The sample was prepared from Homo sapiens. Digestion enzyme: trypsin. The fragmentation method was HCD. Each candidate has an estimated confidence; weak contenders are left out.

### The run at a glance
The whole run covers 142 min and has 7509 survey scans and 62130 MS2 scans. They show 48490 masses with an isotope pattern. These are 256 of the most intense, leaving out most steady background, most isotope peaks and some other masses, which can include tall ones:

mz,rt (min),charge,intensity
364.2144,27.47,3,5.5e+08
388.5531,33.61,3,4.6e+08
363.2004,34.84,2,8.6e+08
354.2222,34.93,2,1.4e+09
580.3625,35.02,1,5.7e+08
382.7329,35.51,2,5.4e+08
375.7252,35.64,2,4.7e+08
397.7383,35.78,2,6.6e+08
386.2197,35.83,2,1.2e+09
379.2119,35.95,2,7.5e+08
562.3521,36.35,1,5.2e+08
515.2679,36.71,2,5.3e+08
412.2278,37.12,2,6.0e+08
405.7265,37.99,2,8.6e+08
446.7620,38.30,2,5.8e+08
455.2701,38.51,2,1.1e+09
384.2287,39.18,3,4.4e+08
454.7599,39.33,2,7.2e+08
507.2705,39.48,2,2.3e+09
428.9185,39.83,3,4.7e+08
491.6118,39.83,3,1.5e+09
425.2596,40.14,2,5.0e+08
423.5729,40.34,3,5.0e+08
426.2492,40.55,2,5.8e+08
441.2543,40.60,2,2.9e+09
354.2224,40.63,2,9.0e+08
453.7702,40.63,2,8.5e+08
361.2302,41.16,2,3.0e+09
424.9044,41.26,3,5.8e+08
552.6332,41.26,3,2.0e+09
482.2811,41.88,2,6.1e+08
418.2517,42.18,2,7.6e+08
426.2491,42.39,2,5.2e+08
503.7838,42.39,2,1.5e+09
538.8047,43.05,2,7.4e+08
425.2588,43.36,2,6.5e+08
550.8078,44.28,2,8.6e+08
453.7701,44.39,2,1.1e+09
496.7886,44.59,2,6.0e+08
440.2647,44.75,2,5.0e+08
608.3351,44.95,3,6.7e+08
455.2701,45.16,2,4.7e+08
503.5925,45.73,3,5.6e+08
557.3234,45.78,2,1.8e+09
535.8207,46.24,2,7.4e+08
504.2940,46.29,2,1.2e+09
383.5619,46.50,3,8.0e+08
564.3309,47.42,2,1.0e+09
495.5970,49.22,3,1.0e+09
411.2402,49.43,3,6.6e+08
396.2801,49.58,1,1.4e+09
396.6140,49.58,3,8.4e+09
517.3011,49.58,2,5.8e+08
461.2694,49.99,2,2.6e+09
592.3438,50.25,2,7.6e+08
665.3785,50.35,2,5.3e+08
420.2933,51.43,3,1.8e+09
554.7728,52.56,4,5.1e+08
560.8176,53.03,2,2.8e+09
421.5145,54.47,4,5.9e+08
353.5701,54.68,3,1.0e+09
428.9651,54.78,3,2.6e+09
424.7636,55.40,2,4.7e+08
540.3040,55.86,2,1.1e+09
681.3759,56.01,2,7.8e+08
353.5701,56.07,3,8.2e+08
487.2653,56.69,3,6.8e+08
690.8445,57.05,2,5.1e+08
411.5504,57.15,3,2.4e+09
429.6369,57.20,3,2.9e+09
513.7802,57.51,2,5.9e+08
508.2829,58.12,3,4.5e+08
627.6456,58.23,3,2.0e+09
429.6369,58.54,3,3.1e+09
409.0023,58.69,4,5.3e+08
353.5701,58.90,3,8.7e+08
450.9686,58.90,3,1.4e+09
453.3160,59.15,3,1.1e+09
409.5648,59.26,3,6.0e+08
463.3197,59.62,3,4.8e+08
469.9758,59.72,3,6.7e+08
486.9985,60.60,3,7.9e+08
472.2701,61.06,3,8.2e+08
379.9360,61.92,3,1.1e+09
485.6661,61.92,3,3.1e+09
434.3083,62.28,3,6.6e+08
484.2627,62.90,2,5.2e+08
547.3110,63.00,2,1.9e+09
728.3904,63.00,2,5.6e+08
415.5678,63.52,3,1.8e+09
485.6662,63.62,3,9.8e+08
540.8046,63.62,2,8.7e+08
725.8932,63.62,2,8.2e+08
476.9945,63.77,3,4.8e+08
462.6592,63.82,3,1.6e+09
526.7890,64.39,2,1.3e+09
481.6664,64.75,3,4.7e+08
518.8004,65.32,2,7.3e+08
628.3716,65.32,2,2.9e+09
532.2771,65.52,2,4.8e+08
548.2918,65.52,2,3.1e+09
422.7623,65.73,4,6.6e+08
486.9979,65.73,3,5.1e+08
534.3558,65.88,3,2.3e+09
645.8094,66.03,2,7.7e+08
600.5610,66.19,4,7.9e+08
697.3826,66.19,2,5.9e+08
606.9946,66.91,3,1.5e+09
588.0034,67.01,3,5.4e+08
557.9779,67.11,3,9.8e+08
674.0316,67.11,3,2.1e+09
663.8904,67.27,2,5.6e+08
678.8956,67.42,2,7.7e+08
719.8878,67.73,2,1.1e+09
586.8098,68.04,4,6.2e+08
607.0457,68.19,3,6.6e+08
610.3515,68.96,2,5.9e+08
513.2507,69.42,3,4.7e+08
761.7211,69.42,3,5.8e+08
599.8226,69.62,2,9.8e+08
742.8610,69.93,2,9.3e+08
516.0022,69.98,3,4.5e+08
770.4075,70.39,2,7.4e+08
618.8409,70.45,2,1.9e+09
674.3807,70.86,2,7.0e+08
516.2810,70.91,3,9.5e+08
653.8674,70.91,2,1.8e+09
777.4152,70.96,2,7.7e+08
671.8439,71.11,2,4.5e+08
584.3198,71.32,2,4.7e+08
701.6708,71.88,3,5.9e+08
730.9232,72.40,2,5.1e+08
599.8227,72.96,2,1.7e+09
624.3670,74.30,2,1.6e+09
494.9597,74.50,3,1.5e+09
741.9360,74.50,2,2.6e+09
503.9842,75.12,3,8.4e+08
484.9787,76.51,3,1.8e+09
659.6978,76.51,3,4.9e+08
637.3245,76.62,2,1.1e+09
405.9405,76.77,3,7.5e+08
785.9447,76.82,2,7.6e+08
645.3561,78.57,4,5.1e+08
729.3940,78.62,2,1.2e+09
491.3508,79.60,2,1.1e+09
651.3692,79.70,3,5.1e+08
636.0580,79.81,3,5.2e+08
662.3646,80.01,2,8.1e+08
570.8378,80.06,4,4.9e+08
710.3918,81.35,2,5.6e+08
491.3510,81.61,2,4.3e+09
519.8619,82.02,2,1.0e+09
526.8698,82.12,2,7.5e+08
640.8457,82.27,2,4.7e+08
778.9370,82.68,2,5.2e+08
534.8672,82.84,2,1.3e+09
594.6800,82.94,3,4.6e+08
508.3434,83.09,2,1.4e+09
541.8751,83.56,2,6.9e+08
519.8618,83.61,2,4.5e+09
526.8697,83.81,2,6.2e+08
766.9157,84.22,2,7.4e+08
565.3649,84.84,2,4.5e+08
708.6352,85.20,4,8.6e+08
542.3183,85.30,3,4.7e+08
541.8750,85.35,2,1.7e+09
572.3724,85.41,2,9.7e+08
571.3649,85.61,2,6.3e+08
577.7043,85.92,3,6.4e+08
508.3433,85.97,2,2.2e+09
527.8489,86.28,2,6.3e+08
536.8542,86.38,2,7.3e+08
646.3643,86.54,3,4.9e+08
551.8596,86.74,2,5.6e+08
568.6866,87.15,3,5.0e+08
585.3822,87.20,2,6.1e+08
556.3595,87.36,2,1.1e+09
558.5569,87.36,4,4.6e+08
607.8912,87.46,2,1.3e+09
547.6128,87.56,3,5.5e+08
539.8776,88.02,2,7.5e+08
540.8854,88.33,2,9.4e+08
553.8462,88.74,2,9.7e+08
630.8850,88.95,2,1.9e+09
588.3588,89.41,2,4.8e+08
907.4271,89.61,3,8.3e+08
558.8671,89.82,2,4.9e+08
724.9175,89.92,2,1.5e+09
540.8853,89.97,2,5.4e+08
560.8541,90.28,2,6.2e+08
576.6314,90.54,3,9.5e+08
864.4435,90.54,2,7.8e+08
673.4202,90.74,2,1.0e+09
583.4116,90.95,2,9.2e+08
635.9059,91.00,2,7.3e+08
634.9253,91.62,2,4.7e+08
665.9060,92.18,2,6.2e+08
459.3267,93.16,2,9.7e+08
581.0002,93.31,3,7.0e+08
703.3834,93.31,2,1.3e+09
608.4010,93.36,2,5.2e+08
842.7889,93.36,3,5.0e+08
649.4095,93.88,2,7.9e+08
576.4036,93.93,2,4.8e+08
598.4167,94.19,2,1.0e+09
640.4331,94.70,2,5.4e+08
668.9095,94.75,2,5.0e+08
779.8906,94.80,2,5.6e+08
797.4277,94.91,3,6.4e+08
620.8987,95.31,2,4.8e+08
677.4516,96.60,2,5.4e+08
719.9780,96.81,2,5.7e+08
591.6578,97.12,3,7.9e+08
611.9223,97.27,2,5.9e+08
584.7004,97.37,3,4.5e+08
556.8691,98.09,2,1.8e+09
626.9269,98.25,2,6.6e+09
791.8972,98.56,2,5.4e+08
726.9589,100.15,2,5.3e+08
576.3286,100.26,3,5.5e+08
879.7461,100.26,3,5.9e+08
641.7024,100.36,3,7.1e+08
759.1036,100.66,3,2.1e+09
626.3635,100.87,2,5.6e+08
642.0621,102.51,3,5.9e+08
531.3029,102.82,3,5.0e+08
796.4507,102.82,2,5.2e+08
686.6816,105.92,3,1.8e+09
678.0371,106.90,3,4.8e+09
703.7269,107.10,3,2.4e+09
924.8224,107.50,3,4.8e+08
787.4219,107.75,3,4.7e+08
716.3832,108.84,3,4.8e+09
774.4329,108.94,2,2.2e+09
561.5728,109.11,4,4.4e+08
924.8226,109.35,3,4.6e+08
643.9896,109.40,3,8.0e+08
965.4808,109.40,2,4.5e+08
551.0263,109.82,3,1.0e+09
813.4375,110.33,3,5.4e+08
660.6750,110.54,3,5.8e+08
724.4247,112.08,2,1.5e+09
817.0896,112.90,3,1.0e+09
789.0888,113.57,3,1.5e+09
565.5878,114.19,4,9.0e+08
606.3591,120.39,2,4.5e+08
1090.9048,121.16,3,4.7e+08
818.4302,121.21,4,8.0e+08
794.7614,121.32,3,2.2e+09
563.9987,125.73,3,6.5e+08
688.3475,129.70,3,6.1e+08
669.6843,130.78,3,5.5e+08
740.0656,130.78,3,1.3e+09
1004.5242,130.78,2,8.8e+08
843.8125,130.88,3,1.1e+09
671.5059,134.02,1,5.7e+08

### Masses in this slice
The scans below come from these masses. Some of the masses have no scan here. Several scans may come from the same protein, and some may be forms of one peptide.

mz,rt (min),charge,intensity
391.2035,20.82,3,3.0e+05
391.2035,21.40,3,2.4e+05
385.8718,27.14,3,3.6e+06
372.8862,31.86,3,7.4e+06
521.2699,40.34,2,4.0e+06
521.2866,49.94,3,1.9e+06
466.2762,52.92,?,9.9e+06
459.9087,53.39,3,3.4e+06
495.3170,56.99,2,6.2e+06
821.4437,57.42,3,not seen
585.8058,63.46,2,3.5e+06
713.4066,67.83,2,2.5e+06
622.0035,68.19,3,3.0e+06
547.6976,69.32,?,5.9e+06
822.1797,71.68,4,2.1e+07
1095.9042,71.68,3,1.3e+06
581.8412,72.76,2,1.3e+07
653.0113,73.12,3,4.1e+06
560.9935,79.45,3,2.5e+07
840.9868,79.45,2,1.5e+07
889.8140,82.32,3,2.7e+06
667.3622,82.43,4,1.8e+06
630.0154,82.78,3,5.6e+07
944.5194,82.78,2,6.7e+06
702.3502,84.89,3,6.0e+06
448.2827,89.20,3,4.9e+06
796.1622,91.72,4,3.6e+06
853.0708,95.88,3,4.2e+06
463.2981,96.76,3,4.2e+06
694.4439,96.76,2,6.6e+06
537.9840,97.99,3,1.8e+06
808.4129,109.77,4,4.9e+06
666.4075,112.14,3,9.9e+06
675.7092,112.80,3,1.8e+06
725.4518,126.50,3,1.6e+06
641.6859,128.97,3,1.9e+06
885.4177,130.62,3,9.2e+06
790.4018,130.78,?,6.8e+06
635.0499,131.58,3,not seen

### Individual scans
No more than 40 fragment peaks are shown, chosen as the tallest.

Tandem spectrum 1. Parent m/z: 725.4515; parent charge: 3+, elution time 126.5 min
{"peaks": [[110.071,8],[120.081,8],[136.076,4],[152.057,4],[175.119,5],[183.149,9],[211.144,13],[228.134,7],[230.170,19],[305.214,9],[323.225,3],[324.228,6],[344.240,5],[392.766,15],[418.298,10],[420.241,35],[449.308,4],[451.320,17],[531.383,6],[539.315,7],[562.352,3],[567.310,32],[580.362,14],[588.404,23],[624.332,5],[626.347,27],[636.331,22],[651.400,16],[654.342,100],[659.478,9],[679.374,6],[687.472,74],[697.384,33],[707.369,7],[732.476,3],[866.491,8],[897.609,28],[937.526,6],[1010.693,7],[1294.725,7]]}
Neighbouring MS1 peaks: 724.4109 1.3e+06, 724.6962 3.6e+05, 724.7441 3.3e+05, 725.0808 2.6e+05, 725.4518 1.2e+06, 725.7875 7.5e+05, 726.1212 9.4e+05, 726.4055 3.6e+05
First choice: [+304.2071]-LLGVPIIVQASQAEK[+304.2071]
Certainty: confident
Peak assignments: intact tag at 305.214, int(PII) at 324.228, b1 at 418.298, y1 at 451.320, b2 at 531.383, y2-H2O at 562.352, y2 at 580.362, b3 at 588.404, y3 at 651.400, a4 at 659.478, b4 at 687.472, y5 at 866.491, b6 at 897.609, y6 at 937.526, b7 at 1010.693

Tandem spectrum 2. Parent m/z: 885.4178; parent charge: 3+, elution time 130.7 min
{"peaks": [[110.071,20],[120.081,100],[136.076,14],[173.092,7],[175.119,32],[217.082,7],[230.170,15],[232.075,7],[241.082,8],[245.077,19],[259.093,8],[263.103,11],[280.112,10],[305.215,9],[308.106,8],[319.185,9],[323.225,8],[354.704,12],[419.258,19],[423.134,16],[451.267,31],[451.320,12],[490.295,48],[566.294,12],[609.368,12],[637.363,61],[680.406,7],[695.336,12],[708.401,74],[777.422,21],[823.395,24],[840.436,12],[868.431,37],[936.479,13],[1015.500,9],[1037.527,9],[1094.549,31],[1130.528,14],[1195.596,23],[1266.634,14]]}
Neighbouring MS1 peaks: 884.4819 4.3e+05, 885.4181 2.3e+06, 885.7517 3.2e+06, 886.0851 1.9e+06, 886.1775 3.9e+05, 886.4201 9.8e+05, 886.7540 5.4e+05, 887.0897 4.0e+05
First choice: [+304.2071]-NAFAC[+57.0215]FDEEATGTIQEDYLR
Certainty: confident
Peak assignments: imm F at 120.081, imm Y at 136.076, int(AT) at 173.092, y1 at 175.119, int(DE-CO) at 217.082, int(AC[+57.0215]) at 232.075, int(EE-H2O) at 241.082, int(DE) at 245.077, int(EE) at 259.093, int(FD) at 263.103, int(C[+57.0215]F-CO) at 280.112, intact tag at 305.215, int(C[+57.0215]F) at 308.106, b1 at 419.258, int(C[+57.0215]FD) at 423.134, y3 at 451.267, b2 at 490.295, y4 at 566.294, a3 at 609.368, b3 at 637.363, a4 at 680.406, y5 at 695.336, b4 at 708.401, y6 at 823.395, a5 at 840.436, b5 at 868.431, y7 at 936.479, b6 at 1015.500, y8 at 1037.527, y9 at 1094.549, b7 at 1130.528, y10 at 1195.596, y11 at 1266.634

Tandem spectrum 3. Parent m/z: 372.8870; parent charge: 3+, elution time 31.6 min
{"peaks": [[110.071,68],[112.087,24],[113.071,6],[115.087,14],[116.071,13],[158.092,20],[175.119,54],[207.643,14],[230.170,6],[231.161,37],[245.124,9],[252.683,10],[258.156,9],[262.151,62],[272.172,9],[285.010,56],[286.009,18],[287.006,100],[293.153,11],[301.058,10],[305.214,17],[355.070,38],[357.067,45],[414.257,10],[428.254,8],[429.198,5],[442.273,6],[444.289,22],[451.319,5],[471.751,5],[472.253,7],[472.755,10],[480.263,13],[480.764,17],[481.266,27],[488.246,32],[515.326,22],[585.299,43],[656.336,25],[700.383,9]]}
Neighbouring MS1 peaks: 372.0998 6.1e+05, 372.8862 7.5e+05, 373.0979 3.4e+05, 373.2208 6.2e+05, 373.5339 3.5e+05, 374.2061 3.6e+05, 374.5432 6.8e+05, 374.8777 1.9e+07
First choice: [+304.2071]-RAPPESR
Certainty: confident
Peak assignments: imm R-NH3 at 112.087, y1-NH3 at 158.092, y1 at 175.119, b1++ at 231.161, y2-NH3 at 245.124, y2 at 262.151, y5++ at 293.153, intact tag at 305.214, b5++ at 428.254, y4 at 488.246, b2-NH3 at 515.326, y5 at 585.299, y6 at 656.336

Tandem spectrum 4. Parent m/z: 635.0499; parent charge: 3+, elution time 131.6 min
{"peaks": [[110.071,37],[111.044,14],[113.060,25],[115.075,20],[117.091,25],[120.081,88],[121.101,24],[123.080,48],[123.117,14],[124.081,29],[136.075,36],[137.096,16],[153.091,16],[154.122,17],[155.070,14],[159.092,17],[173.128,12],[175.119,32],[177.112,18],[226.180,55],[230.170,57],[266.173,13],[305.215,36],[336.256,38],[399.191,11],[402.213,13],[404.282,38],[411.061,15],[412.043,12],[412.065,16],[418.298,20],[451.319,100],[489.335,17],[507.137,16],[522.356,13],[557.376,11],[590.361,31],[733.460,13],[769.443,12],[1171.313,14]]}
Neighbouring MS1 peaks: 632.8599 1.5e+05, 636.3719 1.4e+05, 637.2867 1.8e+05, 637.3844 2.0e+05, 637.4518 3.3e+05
First choice: [+304.2071]-VWINTSDIILVGLR
Certainty: possible
Peak assignments: imm W at 159.092, y1 at 175.119, intact tag at 305.215, b1 at 404.282, y5 at 557.376, b2 at 590.361

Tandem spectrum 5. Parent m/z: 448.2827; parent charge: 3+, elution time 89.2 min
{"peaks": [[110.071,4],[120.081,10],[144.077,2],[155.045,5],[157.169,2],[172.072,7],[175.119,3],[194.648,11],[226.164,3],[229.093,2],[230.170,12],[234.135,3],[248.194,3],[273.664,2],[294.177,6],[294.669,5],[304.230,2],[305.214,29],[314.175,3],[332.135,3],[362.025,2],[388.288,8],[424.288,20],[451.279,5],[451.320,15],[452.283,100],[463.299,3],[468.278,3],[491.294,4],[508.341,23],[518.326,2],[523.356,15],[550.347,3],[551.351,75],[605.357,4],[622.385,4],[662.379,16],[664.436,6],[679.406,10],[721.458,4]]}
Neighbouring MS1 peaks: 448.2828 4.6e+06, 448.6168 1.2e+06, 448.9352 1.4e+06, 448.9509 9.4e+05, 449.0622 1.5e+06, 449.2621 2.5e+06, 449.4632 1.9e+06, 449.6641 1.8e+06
First choice: no confident match

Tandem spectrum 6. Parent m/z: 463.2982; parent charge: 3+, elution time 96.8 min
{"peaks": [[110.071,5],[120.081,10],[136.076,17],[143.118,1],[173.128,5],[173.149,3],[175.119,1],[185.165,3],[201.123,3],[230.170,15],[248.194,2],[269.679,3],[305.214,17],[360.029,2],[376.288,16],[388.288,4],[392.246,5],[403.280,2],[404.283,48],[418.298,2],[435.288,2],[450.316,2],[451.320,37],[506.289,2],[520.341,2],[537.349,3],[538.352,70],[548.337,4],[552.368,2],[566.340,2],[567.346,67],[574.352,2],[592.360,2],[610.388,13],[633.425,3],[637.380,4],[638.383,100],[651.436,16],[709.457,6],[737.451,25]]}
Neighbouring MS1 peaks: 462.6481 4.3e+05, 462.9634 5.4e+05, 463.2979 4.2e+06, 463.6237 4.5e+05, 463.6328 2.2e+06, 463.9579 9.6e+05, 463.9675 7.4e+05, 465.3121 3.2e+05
First choice: [+304.2071]-VYAVLSK[+304.2071]
Certainty: confident
Peak assignments: imm Y at 136.076, int(LS-CO) at 173.128, int(LS) at 201.123, y2++ at 269.679, intact tag at 305.214, a1 at 376.288, b1 at 404.283, y1 at 451.320, y2-H2O at 520.341, y2 at 538.352, b2 at 567.346, a3 at 610.388, y3-H2O at 633.425, b3 at 638.383, y3 at 651.436, a4 at 709.457, b4 at 737.451

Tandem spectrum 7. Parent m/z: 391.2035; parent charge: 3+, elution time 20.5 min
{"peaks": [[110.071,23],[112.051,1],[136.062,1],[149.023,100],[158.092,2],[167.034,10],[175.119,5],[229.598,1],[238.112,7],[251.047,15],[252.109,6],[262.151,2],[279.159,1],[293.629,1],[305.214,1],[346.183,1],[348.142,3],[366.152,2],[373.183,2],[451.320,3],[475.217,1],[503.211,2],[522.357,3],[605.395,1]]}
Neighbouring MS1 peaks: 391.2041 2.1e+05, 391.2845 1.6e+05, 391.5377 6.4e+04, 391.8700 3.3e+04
First choice: HNNHM[+15.9949]AK[+304.2071]
Certainty: probable
Peak assignments: imm H at 110.071, b2 at 252.109, intact tag at 305.214, b3-H2O at 348.142, b3 at 366.152, y1 at 451.320, a4 at 475.217, b4 at 503.211, y2 at 522.357, y3-CH4SO at 605.395

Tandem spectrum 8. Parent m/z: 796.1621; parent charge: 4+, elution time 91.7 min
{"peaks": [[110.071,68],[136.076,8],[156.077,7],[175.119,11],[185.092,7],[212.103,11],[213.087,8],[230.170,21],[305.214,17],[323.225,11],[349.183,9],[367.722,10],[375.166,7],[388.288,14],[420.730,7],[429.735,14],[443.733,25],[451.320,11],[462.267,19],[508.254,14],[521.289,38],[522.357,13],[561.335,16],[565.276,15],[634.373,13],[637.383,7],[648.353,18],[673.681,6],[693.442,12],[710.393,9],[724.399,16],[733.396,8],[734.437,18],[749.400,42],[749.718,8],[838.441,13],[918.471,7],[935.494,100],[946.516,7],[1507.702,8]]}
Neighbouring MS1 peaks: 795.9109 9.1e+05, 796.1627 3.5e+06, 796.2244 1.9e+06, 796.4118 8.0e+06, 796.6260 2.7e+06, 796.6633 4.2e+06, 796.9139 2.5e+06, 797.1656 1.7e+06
First choice: [+304.2071]-TDLN[+0.9840]HENLK[+304.2071]GGDDLDPNYVLSSR
Certainty: confident
Peak assignments: imm H at 110.071, imm Y at 136.076, y1 at 175.119, int(DP-CO) at 185.092, int(PN) at 212.103, int(DP) at 213.087, intact tag at 305.214, y3 at 349.183, int(PNY) at 375.166, b5++ at 443.733, y4 at 462.267, b6++ at 508.254, b2 at 521.289, y5 at 561.335, b7++ at 565.276, b3 at 634.373, b13+++ at 673.681, y6 at 724.399, b4 at 749.400, b15+++ at 749.718, y7 at 838.441, y8-NH3 at 918.471, y8 at 935.494, y14 at 1507.702

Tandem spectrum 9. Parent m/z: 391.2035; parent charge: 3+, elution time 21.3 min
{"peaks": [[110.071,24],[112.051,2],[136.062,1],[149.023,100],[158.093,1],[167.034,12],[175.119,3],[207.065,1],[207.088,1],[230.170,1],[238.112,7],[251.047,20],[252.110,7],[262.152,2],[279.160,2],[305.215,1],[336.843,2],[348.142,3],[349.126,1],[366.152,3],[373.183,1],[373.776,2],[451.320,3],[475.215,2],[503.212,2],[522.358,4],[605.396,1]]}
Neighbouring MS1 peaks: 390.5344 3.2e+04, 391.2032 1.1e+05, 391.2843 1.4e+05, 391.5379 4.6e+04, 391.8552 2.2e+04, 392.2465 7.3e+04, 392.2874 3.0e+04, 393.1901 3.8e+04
The same precursor as scan 7. Recurring here: that scan's b2, b3, b4, y1 and y2.
First choice: HNNHM[+15.9949]AK[+304.2071]
Certainty: probable
Peak assignments: imm H at 110.071, b2 at 252.110, intact tag at 305.215, b3-H2O at 348.142, b3-NH3 at 349.126, b3 at 366.152, y1 at 451.320, a4 at 475.215, b4 at 503.212, y2 at 522.358, y3-CH4SO at 605.396

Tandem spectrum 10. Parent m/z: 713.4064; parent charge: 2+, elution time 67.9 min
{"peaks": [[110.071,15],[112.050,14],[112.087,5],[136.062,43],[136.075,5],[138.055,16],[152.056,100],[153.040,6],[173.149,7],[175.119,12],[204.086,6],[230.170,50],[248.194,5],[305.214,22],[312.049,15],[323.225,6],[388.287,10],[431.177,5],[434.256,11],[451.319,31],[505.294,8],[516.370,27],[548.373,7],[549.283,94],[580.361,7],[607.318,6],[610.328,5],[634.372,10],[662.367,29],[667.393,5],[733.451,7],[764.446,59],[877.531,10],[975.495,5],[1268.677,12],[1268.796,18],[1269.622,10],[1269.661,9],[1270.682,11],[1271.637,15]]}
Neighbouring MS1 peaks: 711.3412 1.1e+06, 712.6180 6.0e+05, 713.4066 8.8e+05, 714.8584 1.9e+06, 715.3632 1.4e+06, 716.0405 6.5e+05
First choice: [+304.2071]-EDIPSEK[+304.2071]
Certainty: confident
Peak assignments: intact tag at 305.214, b1 at 434.256, y1 at 451.319, b2 at 549.283, y2 at 580.361, a3 at 634.372, b3 at 662.367, y3 at 667.393, y4 at 764.446, y5 at 877.531, b6 at 975.495

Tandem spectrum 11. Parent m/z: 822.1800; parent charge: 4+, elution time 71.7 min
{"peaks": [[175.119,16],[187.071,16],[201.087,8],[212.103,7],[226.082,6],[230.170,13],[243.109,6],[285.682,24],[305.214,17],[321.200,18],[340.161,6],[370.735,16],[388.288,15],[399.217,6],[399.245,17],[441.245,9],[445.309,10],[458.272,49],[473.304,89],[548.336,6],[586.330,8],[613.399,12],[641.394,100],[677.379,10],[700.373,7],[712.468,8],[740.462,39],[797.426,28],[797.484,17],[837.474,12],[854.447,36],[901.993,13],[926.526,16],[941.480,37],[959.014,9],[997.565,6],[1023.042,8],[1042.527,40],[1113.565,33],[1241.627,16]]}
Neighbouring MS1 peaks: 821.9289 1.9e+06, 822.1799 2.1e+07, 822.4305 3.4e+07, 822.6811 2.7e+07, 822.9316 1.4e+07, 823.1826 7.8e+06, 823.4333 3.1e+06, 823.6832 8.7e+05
First choice: [+304.2071]-PAPAVGEAEDK[+304.2071]ENQQATSGPNQPSVR
Certainty: confident
Peak assignments: y1 at 175.119, int(GE) at 187.071, int(EA) at 201.087, int(PN) at 212.103, int(NQ) at 243.109, intact tag at 305.214, int(PNQ) at 340.161, y7++ at 399.217, y4-NH3 at 441.245, a2 at 445.309, y4 at 458.272, b2 at 473.304, int(DK[+304.2071]) at 548.336, y5 at 586.330, a4 at 613.399, b4 at 641.394, int(EDK[+304.2071]) at 677.379, y6 at 700.373, a5 at 712.468, b5 at 740.462, y7 at 797.426, b6 at 797.484, b11++ at 837.474, y8 at 854.447, b12++ at 901.993, b7 at 926.526, y9 at 941.480, b13++ at 959.014, b8 at 997.565, b14++ at 1023.042, y10 at 1042.527, y11 at 1113.565, b10 at 1241.627

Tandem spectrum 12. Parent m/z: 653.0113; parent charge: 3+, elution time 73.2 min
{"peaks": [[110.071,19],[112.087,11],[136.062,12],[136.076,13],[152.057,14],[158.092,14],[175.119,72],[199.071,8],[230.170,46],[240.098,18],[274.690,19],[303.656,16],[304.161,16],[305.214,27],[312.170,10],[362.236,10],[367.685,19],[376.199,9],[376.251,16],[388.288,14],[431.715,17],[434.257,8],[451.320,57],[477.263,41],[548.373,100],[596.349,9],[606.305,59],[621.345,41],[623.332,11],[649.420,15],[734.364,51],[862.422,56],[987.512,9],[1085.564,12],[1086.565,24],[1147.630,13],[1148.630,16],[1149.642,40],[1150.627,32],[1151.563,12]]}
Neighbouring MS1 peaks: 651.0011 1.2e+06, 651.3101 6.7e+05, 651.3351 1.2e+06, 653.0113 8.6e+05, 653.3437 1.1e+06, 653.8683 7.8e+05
First choice: [+304.2071]-GDEQQVESMTPK[+304.2071]
Certainty: confident
Peak assignments: y2++ at 274.690, intact tag at 305.214, b1 at 362.236, y1 at 451.320, b2 at 477.263, y2 at 548.373, b3 at 606.305, y3 at 649.420, b4 at 734.364, b5 at 862.422

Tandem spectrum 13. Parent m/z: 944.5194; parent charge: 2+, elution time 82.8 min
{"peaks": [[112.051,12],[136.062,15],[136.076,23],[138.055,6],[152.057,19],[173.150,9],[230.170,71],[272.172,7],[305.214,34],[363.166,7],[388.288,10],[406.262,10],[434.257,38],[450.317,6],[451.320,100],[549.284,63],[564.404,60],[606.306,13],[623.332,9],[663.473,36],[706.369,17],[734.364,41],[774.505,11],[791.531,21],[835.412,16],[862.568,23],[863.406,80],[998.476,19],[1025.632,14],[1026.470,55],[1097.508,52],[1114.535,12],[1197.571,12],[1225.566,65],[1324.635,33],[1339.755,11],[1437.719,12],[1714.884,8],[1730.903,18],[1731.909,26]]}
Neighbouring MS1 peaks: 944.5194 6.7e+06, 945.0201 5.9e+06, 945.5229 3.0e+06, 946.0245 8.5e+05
First choice: [+304.2071]-EDGQEYAQVIK[+304.2071]
Certainty: confident
Peak assignments: imm Y at 136.076, intact tag at 305.214, int(YAQ) at 363.166, a1 at 406.262, b1 at 434.257, y1 at 451.320, b2 at 549.284, y2 at 564.404, b3 at 606.306, y3 at 663.473, a4 at 706.369, b4 at 734.364, y4-NH3 at 774.505, y4 at 791.531, a5 at 835.412, y5 at 862.568, b5 at 863.406, a6 at 998.476, y6 at 1025.632, b6 at 1026.470, b7 at 1097.508, a8 at 1197.571, b8 at 1225.566, b9 at 1324.635, y9 at 1339.755, b10 at 1437.719

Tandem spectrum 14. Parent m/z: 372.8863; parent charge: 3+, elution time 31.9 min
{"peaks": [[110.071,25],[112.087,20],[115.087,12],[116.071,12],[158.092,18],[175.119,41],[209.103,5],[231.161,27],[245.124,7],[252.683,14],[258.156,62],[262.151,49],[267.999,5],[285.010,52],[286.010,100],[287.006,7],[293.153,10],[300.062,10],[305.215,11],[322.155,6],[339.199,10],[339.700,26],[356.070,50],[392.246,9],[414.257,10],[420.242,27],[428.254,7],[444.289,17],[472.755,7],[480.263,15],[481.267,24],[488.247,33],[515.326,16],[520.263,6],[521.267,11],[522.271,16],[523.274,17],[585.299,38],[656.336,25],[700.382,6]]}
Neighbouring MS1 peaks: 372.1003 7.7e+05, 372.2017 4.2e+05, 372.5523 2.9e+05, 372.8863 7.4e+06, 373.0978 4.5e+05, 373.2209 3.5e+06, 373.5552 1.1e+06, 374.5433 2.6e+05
The same precursor as scan 3 and at about the same time. Shared peaks include scan 3's b1++, b5++, y1, y2, y4, y5, y5++ and y6.
First choice: [+304.2071]-RAPPESR
Certainty: confident
Peak assignments: imm R-NH3 at 112.087, y1-NH3 at 158.092, y1 at 175.119, b1++ at 231.161, y2-NH3 at 245.124, y2 at 262.151, y5++ at 293.153, intact tag at 305.215, b5++ at 428.254, y4 at 488.247, b2-NH3 at 515.326, y5 at 585.299, y6 at 656.336

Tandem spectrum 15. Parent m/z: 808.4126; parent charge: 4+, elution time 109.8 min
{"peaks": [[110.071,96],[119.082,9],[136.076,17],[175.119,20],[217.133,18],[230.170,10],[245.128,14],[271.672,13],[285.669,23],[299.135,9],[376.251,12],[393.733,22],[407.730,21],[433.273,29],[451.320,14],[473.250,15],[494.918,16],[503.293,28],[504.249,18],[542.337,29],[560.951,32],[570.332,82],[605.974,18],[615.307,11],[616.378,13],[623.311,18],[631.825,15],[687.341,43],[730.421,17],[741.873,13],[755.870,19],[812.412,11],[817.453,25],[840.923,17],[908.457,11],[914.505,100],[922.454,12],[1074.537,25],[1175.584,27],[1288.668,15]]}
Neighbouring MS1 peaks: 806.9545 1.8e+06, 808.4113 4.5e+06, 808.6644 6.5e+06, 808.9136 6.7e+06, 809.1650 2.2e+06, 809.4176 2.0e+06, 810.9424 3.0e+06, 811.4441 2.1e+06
First choice: [+304.2071]-AGHPFMWNQHLGYVLTC[+57.0215]PSNLGTGLR
Certainty: confident
Peak assignments: imm H at 110.071, imm Y at 136.076, y1 at 175.119, int(PF-CO) at 217.133, int(PF) at 245.128, b3++ at 285.669, int(PSN) at 299.135, b1 at 376.251, b5++ at 407.730, b2 at 433.273, b6++ at 473.250, y5 at 503.293, b10+++ at 504.249, a3 at 542.337, b12+++ at 560.951, b3 at 570.332, b13+++ at 615.307, y6 at 616.378, b8++ at 623.311, b9++ at 687.341, y7 at 730.421, b10++ at 755.870, b11++ at 812.412, y8 at 817.453, b12++ at 840.923, y9 at 914.505, b13++ at 922.454, y10 at 1074.537, y11 at 1175.584, y12 at 1288.668

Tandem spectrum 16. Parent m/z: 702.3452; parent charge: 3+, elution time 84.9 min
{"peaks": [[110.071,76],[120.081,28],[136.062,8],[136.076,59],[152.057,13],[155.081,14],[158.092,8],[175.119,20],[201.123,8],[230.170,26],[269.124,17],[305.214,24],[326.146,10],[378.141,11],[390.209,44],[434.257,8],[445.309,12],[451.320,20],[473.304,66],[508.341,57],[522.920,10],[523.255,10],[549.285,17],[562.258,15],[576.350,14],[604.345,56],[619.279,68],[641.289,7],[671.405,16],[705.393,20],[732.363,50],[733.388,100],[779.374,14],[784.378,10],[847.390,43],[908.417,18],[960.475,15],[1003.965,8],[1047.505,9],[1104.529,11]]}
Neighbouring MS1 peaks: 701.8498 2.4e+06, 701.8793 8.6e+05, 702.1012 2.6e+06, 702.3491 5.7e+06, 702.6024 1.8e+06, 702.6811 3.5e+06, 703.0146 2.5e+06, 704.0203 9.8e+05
First choice: [+304.2071]-PAMEPGNGSLDLGGDSAGR
Certainty: confident
Peak assignments: int(PG) at 155.081, y1-NH3 at 158.092, y1 at 175.119, int(SL) at 201.123, int(PGN) at 269.124, intact tag at 305.214, int(PGNG) at 326.146, y4 at 390.209, a2 at 445.309, b2 at 473.304, y6 at 562.258, a3 at 576.350, b3 at 604.345, y7 at 619.279, a4 at 705.393, y8 at 732.363, b4 at 733.388, y9 at 847.390, y10 at 960.475, y11 at 1047.505, y12 at 1104.529

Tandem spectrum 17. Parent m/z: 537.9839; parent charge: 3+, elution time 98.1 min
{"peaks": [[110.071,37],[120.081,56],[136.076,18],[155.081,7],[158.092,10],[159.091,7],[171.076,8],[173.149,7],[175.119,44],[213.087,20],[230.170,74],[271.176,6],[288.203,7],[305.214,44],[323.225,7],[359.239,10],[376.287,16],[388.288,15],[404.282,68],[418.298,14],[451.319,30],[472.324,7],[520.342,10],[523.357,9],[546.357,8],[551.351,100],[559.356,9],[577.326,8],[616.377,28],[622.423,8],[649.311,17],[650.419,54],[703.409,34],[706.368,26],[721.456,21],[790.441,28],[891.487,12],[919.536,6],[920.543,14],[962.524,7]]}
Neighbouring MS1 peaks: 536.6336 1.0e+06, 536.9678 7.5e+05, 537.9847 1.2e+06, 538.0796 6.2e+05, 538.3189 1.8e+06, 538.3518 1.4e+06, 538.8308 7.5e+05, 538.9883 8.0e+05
First choice: [+304.2071]-VFVATSSGSIAIR
Certainty: confident
Peak assignments: imm F at 120.081, y1-NH3 at 158.092, y1 at 175.119, y2-NH3 at 271.176, y2 at 288.203, intact tag at 305.214, y3 at 359.239, a1 at 376.287, b1 at 404.282, y4 at 472.324, a2 at 523.357, b2 at 551.351, y5 at 559.356, y6 at 616.377, a3 at 622.423, b3 at 650.419, y7 at 703.409, b4 at 721.456, y8 at 790.441, y9 at 891.487, y10 at 962.524

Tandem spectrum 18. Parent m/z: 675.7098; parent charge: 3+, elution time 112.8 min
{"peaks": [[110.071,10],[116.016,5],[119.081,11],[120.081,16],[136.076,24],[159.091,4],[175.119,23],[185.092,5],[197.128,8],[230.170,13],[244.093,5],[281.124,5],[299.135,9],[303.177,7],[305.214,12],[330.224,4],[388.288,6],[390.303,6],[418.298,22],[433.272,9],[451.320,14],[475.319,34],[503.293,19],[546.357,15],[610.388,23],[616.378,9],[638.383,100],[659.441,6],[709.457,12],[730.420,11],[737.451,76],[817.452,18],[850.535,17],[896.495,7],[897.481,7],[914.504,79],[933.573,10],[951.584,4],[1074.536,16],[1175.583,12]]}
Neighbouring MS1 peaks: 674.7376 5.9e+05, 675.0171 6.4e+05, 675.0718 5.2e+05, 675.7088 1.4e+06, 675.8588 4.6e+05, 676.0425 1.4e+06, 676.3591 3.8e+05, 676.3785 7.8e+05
Against scan 15, this peptide measures about 1205.51 Da lighter. The peaks in common include scan 15's y1, y5, y6, y7, y8, y9, y10 and y11.
First choice: [+304.2071]-LGYVLTC[+57.0215]PSNLGTGLR
Certainty: confident
Peak assignments: imm Y at 136.076, y1 at 175.119, int(PS) at 185.092, int(PSN-H2O) at 281.124, int(PSN) at 299.135, intact tag at 305.214, a1 at 390.303, b1 at 418.298, b2 at 475.319, y5 at 503.293, a3 at 610.388, y6 at 616.378, b3 at 638.383, a4 at 709.457, y7 at 730.420, b4 at 737.451, y8 at 817.452, b5 at 850.535, y9-H2O at 896.495, y9-NH3 at 897.481, y9 at 914.504, b6-H2O at 933.573, b6 at 951.584, y10 at 1074.536, y11 at 1175.583

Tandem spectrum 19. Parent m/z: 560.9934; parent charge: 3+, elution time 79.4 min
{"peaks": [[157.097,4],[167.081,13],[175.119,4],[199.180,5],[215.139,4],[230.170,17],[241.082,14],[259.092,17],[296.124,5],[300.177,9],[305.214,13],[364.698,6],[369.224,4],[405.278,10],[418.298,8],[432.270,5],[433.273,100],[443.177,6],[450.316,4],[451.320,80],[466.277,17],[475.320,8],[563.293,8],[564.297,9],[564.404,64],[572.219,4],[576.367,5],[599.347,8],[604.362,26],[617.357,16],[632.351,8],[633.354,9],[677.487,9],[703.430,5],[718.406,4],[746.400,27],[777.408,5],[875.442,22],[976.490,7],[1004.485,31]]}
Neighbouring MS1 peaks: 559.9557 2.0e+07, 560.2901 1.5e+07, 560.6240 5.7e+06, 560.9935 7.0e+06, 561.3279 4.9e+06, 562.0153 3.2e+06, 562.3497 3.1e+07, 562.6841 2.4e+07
First choice: [+304.2071]-QPSEEEIIK[+304.2071]
Certainty: confident
Peak assignments: int(EE-H2O) at 241.082, int(EE) at 259.092, intact tag at 305.214, a1 at 405.278, b1 at 433.273, int(PSEE) at 443.177, y1 at 451.320, y2 at 564.404, int(PSEEE) at 572.219, b3-H2O at 599.347, b3 at 617.357, y3 at 677.487, a4 at 718.406, b4 at 746.400, b5 at 875.442, a6 at 976.490, b6 at 1004.485

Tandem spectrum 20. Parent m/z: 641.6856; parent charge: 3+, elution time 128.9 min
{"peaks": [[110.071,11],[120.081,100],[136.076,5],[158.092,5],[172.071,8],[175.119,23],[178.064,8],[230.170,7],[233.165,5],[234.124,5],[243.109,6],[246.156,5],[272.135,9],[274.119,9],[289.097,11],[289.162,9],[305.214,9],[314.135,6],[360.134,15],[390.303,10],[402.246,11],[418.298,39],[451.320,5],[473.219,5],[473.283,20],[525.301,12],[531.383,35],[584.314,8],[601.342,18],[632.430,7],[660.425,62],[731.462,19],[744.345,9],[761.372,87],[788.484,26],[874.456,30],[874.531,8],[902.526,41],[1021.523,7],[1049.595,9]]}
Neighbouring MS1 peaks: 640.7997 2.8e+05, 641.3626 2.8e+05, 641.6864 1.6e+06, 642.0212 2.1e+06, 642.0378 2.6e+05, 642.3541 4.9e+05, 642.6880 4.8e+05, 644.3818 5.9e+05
First choice: [+304.2071]-LLEAGNFIC[+57.0215]QALNR
Certainty: confident
Peak assignments: imm F at 120.081, y1-NH3 at 158.092, int(GN) at 172.071, y1 at 175.119, int(AGN) at 243.109, y2-NH3 at 272.135, int(C[+57.0215]Q) at 289.097, y2 at 289.162, intact tag at 305.214, int(C[+57.0215]QA) at 360.134, a1 at 390.303, y3 at 402.246, b1 at 418.298, int(IC[+57.0215]QA) at 473.219, y4 at 473.283, b2 at 531.383, y5-NH3 at 584.314, y5 at 601.342, a3 at 632.430, b3 at 660.425, b4 at 731.462, y6-NH3 at 744.345, y6 at 761.372, b5 at 788.484, y7 at 874.456, a6 at 874.531, b6 at 902.526, y8 at 1021.523, b7 at 1049.595

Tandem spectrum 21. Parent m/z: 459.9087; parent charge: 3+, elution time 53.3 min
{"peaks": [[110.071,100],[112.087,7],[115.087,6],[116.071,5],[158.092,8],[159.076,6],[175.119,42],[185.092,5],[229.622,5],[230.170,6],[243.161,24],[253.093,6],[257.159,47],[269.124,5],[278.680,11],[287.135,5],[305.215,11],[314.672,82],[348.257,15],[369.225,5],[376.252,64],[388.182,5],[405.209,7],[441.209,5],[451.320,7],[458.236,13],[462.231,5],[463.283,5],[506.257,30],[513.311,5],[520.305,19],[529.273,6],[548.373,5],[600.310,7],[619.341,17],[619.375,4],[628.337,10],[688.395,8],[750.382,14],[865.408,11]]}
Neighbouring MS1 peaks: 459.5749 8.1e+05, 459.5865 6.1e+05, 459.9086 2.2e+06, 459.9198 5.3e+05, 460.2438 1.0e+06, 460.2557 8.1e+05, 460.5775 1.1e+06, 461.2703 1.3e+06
First choice: [+304.2071]-AHDMITTER
Certainty: confident
Peak assignments: imm H at 110.071, imm R-NH3 at 112.087, y1-NH3 at 158.092, y1 at 175.119, int(HD) at 253.093, b2++ at 257.159, y2-NH3 at 287.135, intact tag at 305.215, b3++ at 314.672, a1 at 348.257, b1 at 376.252, y3-NH3 at 388.182, y3 at 405.209, y4 at 506.257, b2 at 513.311, y5 at 619.341, b3 at 628.337, y6 at 750.382, y7 at 865.408

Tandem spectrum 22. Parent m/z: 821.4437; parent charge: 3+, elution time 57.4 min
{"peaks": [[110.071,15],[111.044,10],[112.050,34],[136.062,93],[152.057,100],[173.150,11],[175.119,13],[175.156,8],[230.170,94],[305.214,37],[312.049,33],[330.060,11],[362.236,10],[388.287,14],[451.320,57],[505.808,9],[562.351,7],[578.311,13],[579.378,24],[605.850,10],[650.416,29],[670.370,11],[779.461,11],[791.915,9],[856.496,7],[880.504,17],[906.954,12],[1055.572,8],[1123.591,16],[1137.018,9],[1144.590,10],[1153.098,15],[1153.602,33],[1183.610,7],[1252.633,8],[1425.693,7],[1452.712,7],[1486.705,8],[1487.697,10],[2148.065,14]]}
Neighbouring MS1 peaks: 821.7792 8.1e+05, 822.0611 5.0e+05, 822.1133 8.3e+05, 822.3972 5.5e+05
First choice: [+304.2071]-GSEK[+304.2071]AEEGGETEAQK[+304.2071]
Certainty: confident
Peak assignments: intact tag at 305.214, b1 at 362.236, y1 at 451.320, b4++ at 505.808, y2-NH3 at 562.351, b3 at 578.311, y2 at 579.378, b6++ at 605.850, y3 at 650.416, b7++ at 670.370, y4 at 779.461, b10++ at 791.915, y5 at 880.504, b12++ at 906.954, y8 at 1123.591, y9 at 1252.633, y11 at 1452.712

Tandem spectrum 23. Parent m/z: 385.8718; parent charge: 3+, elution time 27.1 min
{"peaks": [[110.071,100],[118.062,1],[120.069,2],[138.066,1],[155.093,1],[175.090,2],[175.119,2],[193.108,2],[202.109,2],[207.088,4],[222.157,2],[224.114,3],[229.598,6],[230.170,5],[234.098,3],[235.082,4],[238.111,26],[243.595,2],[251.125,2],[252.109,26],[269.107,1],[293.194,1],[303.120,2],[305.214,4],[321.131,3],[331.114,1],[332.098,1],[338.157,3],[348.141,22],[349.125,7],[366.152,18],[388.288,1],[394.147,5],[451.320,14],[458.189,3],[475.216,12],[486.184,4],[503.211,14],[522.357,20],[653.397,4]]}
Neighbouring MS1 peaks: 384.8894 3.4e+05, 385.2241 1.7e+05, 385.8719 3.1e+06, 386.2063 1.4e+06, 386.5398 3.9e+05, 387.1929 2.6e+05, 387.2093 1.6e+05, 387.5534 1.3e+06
Against scan 7, this peptide measures about 16.00 Da lighter. Shared peaks include scan 7's b2, b3, b4, y1 and y2.
First choice: HNNHMAK[+304.2071]
Certainty: confident
Peak assignments: imm H at 110.071, a2 at 224.114, b2-H2O at 234.098, b2-NH3 at 235.082, b4-NH3++ at 243.595, b2 at 252.109, int(HM) at 269.107, intact tag at 305.214, a3 at 338.157, b3-H2O at 348.141, b3-NH3 at 349.125, b3 at 366.152, y1 at 451.320, a4 at 475.216, b4-NH3 at 486.184, b4 at 503.211, y2 at 522.357, y3 at 653.397

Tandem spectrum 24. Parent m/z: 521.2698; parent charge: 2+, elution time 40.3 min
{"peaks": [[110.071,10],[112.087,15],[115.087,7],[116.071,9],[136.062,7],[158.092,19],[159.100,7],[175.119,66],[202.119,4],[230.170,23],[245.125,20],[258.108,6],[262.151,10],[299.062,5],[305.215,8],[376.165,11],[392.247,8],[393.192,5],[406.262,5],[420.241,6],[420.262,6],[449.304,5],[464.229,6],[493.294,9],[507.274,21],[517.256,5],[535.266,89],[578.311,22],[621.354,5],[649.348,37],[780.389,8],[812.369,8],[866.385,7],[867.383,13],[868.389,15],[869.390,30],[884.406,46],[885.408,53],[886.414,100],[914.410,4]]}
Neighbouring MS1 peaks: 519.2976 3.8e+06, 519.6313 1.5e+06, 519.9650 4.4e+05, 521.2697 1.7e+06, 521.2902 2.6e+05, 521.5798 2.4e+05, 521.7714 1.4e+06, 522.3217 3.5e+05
First choice: [+304.2071]-SDAAMSR
Certainty: confident
Peak assignments: imm R-NH3 at 112.087, y1-NH3 at 158.092, y1 at 175.119, y2-NH3 at 245.125, int(DAA) at 258.108, y2 at 262.151, intact tag at 305.215, y3-NH3 at 376.165, b1 at 392.247, y3 at 393.192, y4 at 464.229, b2 at 507.274, y5-H2O at 517.256, y5 at 535.266, b3 at 578.311, a4 at 621.354, b4 at 649.348, b5 at 780.389

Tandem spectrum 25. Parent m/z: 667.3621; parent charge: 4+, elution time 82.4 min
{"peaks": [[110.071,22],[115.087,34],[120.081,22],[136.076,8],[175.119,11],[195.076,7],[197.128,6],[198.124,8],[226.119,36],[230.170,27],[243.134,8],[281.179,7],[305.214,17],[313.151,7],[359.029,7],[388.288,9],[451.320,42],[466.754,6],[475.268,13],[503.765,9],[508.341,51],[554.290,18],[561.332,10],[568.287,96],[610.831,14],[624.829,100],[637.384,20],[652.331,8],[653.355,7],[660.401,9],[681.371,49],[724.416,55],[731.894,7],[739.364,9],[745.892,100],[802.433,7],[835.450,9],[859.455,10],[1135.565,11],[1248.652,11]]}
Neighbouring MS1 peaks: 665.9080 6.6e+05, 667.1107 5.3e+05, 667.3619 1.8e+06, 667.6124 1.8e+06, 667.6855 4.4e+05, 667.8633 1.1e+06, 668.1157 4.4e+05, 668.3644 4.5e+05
First choice: [+304.2071]-RDTQSNELIEINPQSEGK[+304.2071]
Certainty: confident
Peak assignments: int(PQ-CO) at 198.124, int(PQ) at 226.119, int(EL) at 243.134, intact tag at 305.214, int(PQS) at 313.151, y1 at 451.320, y6-NH3++ at 466.754, y6++ at 475.268, b6++ at 503.765, y2 at 508.341, b7++ at 568.287, b8++ at 624.829, y3 at 637.384, y9++ at 653.355, b9++ at 681.371, y4 at 724.416, b10++ at 745.892, b11++ at 802.433, y5-NH3 at 835.450, b12++ at 859.455, b7 at 1135.565, b8 at 1248.652

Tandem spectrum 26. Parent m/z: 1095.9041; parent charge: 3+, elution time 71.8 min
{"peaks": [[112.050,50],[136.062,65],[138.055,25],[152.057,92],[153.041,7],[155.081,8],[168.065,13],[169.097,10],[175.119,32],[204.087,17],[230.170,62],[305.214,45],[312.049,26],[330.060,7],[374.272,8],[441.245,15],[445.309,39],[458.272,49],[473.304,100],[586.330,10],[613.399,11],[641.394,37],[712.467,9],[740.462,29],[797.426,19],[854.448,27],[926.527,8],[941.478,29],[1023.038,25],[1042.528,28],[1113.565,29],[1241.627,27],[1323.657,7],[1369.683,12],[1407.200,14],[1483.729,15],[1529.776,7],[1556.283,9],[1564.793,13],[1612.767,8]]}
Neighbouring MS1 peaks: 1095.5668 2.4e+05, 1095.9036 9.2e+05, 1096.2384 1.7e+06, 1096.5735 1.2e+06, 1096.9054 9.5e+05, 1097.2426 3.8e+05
Same neutral mass as scan 11, at another charge and at about the same time. The peaks in common include that scan's y1, y4, y5, y7, y8, y9, y10 and y11.
First choice: [+304.2071]-PAPAVGEAEDK[+304.2071]ENQQATSGPNQPSVR
Certainty: confident
Peak assignments: int(GP) at 155.081, int(AP) at 169.097, y1 at 175.119, intact tag at 305.214, a1 at 374.272, y4-NH3 at 441.245, a2 at 445.309, y4 at 458.272, b2 at 473.304, y5 at 586.330, a4 at 613.399, b4 at 641.394, a5 at 712.467, b5 at 740.462, y7 at 797.426, y8 at 854.448, b7 at 926.527, y9 at 941.478, b14++ at 1023.038, y10 at 1042.528, y11 at 1113.565, b10 at 1241.627, y13 at 1369.683, y24++ at 1407.200, y14 at 1483.729, b25++ at 1556.283, y15 at 1612.767

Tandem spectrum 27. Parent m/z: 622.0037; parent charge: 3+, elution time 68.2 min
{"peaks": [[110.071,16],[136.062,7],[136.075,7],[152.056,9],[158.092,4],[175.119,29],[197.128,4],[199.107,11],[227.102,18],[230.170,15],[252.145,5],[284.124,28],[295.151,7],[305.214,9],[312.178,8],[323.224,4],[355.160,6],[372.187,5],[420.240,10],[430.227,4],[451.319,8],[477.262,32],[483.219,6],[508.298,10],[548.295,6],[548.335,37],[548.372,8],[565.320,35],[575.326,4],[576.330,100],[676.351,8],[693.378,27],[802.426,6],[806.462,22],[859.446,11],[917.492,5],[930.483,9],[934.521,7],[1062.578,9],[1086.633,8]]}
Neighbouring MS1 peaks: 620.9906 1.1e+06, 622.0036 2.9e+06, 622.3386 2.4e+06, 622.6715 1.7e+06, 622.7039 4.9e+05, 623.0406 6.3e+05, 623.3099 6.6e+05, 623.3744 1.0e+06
First choice: [+304.2071]-DGVPEGAQLQGPVHR
Certainty: confident
Peak assignments: imm H at 110.071, y1-NH3 at 158.092, y1 at 175.119, int(VP) at 197.128, int(PE-CO) at 199.107, int(PE) at 227.102, int(PEG) at 284.124, y2-NH3 at 295.151, intact tag at 305.214, y2 at 312.178, int(PEGA) at 355.160, b1 at 420.240, y12+++ at 430.227, b2 at 477.262, int(PEGAQ) at 483.219, y4 at 508.298, y5-NH3 at 548.295, a3 at 548.335, y5 at 565.320, b3 at 576.330, y6-NH3 at 676.351, y6 at 693.378, b5 at 802.426, y7 at 806.462, b6 at 859.446, y8-NH3 at 917.492, b7 at 930.483, y8 at 934.521, y10 at 1062.578

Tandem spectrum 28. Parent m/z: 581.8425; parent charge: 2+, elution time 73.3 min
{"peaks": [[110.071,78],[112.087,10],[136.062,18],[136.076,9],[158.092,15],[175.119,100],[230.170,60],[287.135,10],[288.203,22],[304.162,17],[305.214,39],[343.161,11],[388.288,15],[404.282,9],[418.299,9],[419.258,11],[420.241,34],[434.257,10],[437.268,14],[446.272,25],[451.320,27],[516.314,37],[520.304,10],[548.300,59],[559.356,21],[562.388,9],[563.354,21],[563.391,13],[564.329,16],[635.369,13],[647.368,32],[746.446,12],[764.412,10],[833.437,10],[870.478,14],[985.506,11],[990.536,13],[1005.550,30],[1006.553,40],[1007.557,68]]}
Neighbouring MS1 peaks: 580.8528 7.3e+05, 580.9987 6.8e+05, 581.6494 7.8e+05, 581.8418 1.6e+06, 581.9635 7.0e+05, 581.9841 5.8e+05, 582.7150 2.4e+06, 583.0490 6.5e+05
First choice: [+304.2071]-VQDVIER
Certainty: confident
Peak assignments: imm R-NH3 at 112.087, y1-NH3 at 158.092, y1 at 175.119, y2-NH3 at 287.135, y2 at 304.162, intact tag at 305.214, int(QDV) at 343.161, b1 at 404.282, y4 at 516.314, b3 at 647.368
Probably mixed in: [+304.2071]-DQPLDSSHIASIR (3+), giving y2 at 288.203, y4 at 446.272, b2 at 548.300, y5 at 559.356, y8 at 870.478, y9 at 985.506

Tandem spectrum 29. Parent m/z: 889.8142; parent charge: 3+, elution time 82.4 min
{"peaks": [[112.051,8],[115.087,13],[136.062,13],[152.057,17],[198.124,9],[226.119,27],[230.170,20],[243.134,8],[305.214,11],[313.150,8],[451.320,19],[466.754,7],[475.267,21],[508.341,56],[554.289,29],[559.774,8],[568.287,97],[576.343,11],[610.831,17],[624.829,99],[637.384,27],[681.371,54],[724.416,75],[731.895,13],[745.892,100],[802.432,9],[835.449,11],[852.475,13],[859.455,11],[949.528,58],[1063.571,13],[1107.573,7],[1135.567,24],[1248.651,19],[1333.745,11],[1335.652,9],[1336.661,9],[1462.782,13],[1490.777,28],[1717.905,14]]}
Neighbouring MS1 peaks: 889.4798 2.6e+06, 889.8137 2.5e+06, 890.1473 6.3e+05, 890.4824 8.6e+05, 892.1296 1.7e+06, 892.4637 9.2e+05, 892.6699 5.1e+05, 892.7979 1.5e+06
First choice: [+304.2071]-RDTQSNELIEINPQSEGK[+304.2071] as its M+1 isotope
Certainty: confident
Peak assignments: int(PQ-CO) at 198.124, int(PQ) at 226.119, int(EL) at 243.134, intact tag at 305.214, int(PQS) at 313.150, y1 at 451.320, y6-NH3++ at 466.754, y6++ at 475.267, y2 at 508.341, b7-NH3++ at 559.774, b7++ at 568.287, b2 at 576.343, b8++ at 624.829, y3 at 637.384, b9++ at 681.371, y4 at 724.416, b10++ at 745.892, b11++ at 802.432, y5-NH3 at 835.449, y5 at 852.475, b12++ at 859.455, y6 at 949.528, y7 at 1063.571, a7 at 1107.573, b7 at 1135.567, b8 at 1248.651, a10 at 1462.782, b10 at 1490.777, b12 at 1717.905

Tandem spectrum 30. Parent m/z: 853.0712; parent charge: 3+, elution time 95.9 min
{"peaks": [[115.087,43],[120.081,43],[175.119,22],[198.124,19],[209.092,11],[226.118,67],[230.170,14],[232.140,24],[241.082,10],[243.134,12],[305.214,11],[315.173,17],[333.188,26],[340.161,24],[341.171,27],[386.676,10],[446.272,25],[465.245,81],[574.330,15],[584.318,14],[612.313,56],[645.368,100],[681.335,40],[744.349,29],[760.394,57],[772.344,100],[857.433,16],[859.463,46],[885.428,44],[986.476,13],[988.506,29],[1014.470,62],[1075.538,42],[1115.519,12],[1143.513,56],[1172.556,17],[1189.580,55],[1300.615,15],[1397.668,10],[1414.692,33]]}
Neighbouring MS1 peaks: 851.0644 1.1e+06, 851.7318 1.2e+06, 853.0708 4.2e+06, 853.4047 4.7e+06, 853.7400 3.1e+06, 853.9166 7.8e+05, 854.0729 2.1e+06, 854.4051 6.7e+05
First choice: [+304.2071]-C[+57.0215]FC[+57.0215]LEEPQNSEVDAQLTGR
Certainty: confident
Peak assignments: imm F at 120.081, y1 at 175.119, int(PQ-CO) at 198.124, int(PQ) at 226.118, y2 at 232.140, int(LE) at 243.134, intact tag at 305.214, y3-H2O at 315.173, y3 at 333.188, int(PQN) at 340.161, y4 at 446.272, b1 at 465.245, y5 at 574.330, a2 at 584.318, b2 at 612.313, y6 at 645.368, a3 at 744.349, y7 at 760.394, b3 at 772.344, a4 at 857.433, y8 at 859.463, b4 at 885.428, a5 at 986.476, y9 at 988.506, b5 at 1014.470, y10 at 1075.538, a6 at 1115.519, b6 at 1143.513, y11-NH3 at 1172.556, y11 at 1189.580, y12-NH3 at 1300.615, y13-NH3 at 1397.668, y13 at 1414.692

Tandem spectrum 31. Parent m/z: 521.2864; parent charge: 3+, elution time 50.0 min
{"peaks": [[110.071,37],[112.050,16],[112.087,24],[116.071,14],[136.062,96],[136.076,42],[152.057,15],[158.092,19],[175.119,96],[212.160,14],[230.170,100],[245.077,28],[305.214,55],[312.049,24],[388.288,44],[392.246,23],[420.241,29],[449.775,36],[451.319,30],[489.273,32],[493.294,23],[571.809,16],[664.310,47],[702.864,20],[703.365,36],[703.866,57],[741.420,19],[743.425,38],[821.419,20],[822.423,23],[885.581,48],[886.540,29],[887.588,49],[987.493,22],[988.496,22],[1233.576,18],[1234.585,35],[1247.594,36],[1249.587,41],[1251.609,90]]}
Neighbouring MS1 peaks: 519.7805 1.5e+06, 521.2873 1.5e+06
First choice: [+304.2071]-DEDYK[+304.2071]QR
Certainty: probable
Peak assignments: imm R-NH3 at 112.087, imm Y at 136.076, y1-NH3 at 158.092, y1 at 175.119, intact tag at 305.214, a1 at 392.246, b1 at 420.241, y4++ at 449.775, y6++ at 571.809, b3 at 664.310

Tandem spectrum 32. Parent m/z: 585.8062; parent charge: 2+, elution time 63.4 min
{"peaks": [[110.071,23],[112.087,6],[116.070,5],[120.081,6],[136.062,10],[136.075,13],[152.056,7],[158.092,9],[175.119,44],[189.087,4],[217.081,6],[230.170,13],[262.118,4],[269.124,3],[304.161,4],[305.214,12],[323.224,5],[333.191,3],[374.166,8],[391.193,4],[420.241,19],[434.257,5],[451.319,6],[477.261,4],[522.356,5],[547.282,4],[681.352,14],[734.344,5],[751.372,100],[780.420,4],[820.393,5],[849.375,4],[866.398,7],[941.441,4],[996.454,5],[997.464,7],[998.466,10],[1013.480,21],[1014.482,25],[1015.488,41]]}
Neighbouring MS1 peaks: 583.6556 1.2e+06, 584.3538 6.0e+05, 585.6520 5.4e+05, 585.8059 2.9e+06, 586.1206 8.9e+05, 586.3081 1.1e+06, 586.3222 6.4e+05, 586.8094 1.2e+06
First choice: [+304.2071]-N[+0.9840]GFGVSER
Certainty: confident
Peak assignments: imm R-NH3 at 112.087, imm F at 120.081, y1-NH3 at 158.092, y1 at 175.119, int(SE-CO) at 189.087, int(SE) at 217.081, int(GFG) at 262.118, y2 at 304.161, intact tag at 305.214, y3-NH3 at 374.166, y3 at 391.193, b1 at 420.241, b2 at 477.261, y5 at 547.282, b4 at 681.352, y7-NH3 at 734.344, y7 at 751.372, b5 at 780.420

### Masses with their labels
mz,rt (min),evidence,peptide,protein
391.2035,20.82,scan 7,HNNHM[+15.9949]AK[+304.2071],CKM (or a close relative)
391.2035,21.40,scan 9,HNNHM[+15.9949]AK[+304.2071],CKM (or a close relative)
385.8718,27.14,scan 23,HNNHMAK[+304.2071],CKM (or a close relative)
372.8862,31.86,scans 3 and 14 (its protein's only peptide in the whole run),[+304.2071]-RAPPESR,TST (rests on one peptide)
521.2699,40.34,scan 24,[+304.2071]-SDAAMSR,JPH1
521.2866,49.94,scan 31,[+304.2071]-DEDYK[+304.2071]QR,HNRNPU
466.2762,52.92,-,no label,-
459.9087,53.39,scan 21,[+304.2071]-AHDMITTER,RUNX1T1
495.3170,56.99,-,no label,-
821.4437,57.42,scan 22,[+304.2071]-GSEK[+304.2071]AEEGGETEAQK[+304.2071],SH3BGR
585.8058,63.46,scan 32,[+304.2071]-N[+0.9840]GFGVSER,JPH1
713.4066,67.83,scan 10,[+304.2071]-EDIPSEK[+304.2071],PEA15
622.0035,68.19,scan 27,[+304.2071]-DGVPEGAQLQGPVHR,YBX3
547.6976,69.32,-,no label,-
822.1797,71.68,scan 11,[+304.2071]-PAPAVGEAEDK[+304.2071]ENQQATSGPNQPSVR,YBX3
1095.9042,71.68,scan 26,[+304.2071]-PAPAVGEAEDK[+304.2071]ENQQATSGPNQPSVR,YBX3
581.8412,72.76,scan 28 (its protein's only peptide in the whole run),[+304.2071]-VQDVIER,ADAM17 (rests on one peptide)
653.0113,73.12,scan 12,[+304.2071]-GDEQQVESMTPK[+304.2071],EFL1
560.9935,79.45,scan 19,[+304.2071]-QPSEEEIIK[+304.2071],PEA15
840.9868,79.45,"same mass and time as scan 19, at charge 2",[+304.2071]-QPSEEEIIK[+304.2071],PEA15
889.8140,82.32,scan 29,[+304.2071]-RDTQSNELIEINPQSEGK[+304.2071] as its M+1 isotope,COL16A1
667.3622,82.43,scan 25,[+304.2071]-RDTQSNELIEINPQSEGK[+304.2071],COL16A1
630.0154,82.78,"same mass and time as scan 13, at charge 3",[+304.2071]-EDGQEYAQVIK[+304.2071],EIF1AY (or a close relative)
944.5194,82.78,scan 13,[+304.2071]-EDGQEYAQVIK[+304.2071],EIF1AY (or a close relative)
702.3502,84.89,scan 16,[+304.2071]-PAMEPGNGSLDLGGDSAGR,HNRNPU
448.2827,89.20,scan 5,no label,-
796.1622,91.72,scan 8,[+304.2071]-TDLN[+0.9840]HENLK[+304.2071]GGDDLDPNYVLSSR,CKM
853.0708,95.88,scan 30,[+304.2071]-C[+57.0215]FC[+57.0215]LEEPQNSEVDAQLTGR,COL16A1
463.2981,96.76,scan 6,[+304.2071]-VYAVLSK[+304.2071],EFL1
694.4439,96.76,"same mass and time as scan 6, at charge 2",[+304.2071]-VYAVLSK[+304.2071],EFL1
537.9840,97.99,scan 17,[+304.2071]-VFVATSSGSIAIR,SH3BGR
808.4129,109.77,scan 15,[+304.2071]-AGHPFMWNQHLGYVLTC[+57.0215]PSNLGTGLR,CKM
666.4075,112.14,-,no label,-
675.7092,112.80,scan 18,[+304.2071]-LGYVLTC[+57.0215]PSNLGTGLR,CKM
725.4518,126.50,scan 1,[+304.2071]-LLGVPIIVQASQAEK[+304.2071],RBM23
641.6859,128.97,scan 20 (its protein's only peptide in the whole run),[+304.2071]-LLEAGNFIC[+57.0215]QALNR,HMGCL (rests on one peptide)
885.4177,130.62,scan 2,[+304.2071]-NAFAC[+57.0215]FDEEATGTIQEDYLR,MYL12A (or a close relative)
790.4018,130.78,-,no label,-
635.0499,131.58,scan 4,[+304.2071]-VWINTSDIILVGLR (only a guess),"EIF1AY (or a close relative), if the peptide is right"

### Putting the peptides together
- Scans 6 and 12: 2 peptides of Elongation factor-like GTPase 1 (EFL1, Q7Z2Z2). These scans cover residues 482-493 and 999-1005 of its 1120 residues.
- Scans 7, 8, 9, 15, 18 and 23: 4 peptides of Creatine kinase M-type (CKM, P06732). These scans cover residues 26-32, 108-130 and 267-292 of its 381 residues. 1 of the peptides could also come from a close relative.
- Scans 10 and 19: 2 peptides of Astrocytic phosphoprotein PEA-15 (PEA15, Q15121). These scans cover residues 29-35 and 114-122 of its 130 residues.
- Scans 11, 26 and 27: 2 peptides of Y-box-binding protein 3 (YBX3, P16989). These scans cover residues 269-283 and 301-326 of its 372 residues.
- Scans 16 and 31: 2 peptides of Heterogeneous nuclear ribonucleoprotein U (HNRNPU, Q00839). These scans cover residues 51-69 and 610-616 of its 825 residues.
- Scans 17 and 22: 2 peptides of SH3 domain-binding glutamic acid-rich protein (SH3BGR, P55822). These scans cover residues 68-80 and 168-182 of its 239 residues.
- Scans 24 and 32: 2 peptides of Junctophilin-1 (JPH1, Q9HDC5). These scans cover residues 241-247 and 291-298 of its 661 residues.
- Scans 25, 29 and 30: 2 peptides of Collagen alpha-1(XVI) chain (COL16A1, Q07092). These scans cover residues 256-273 and 278-296 of its 1604 residues.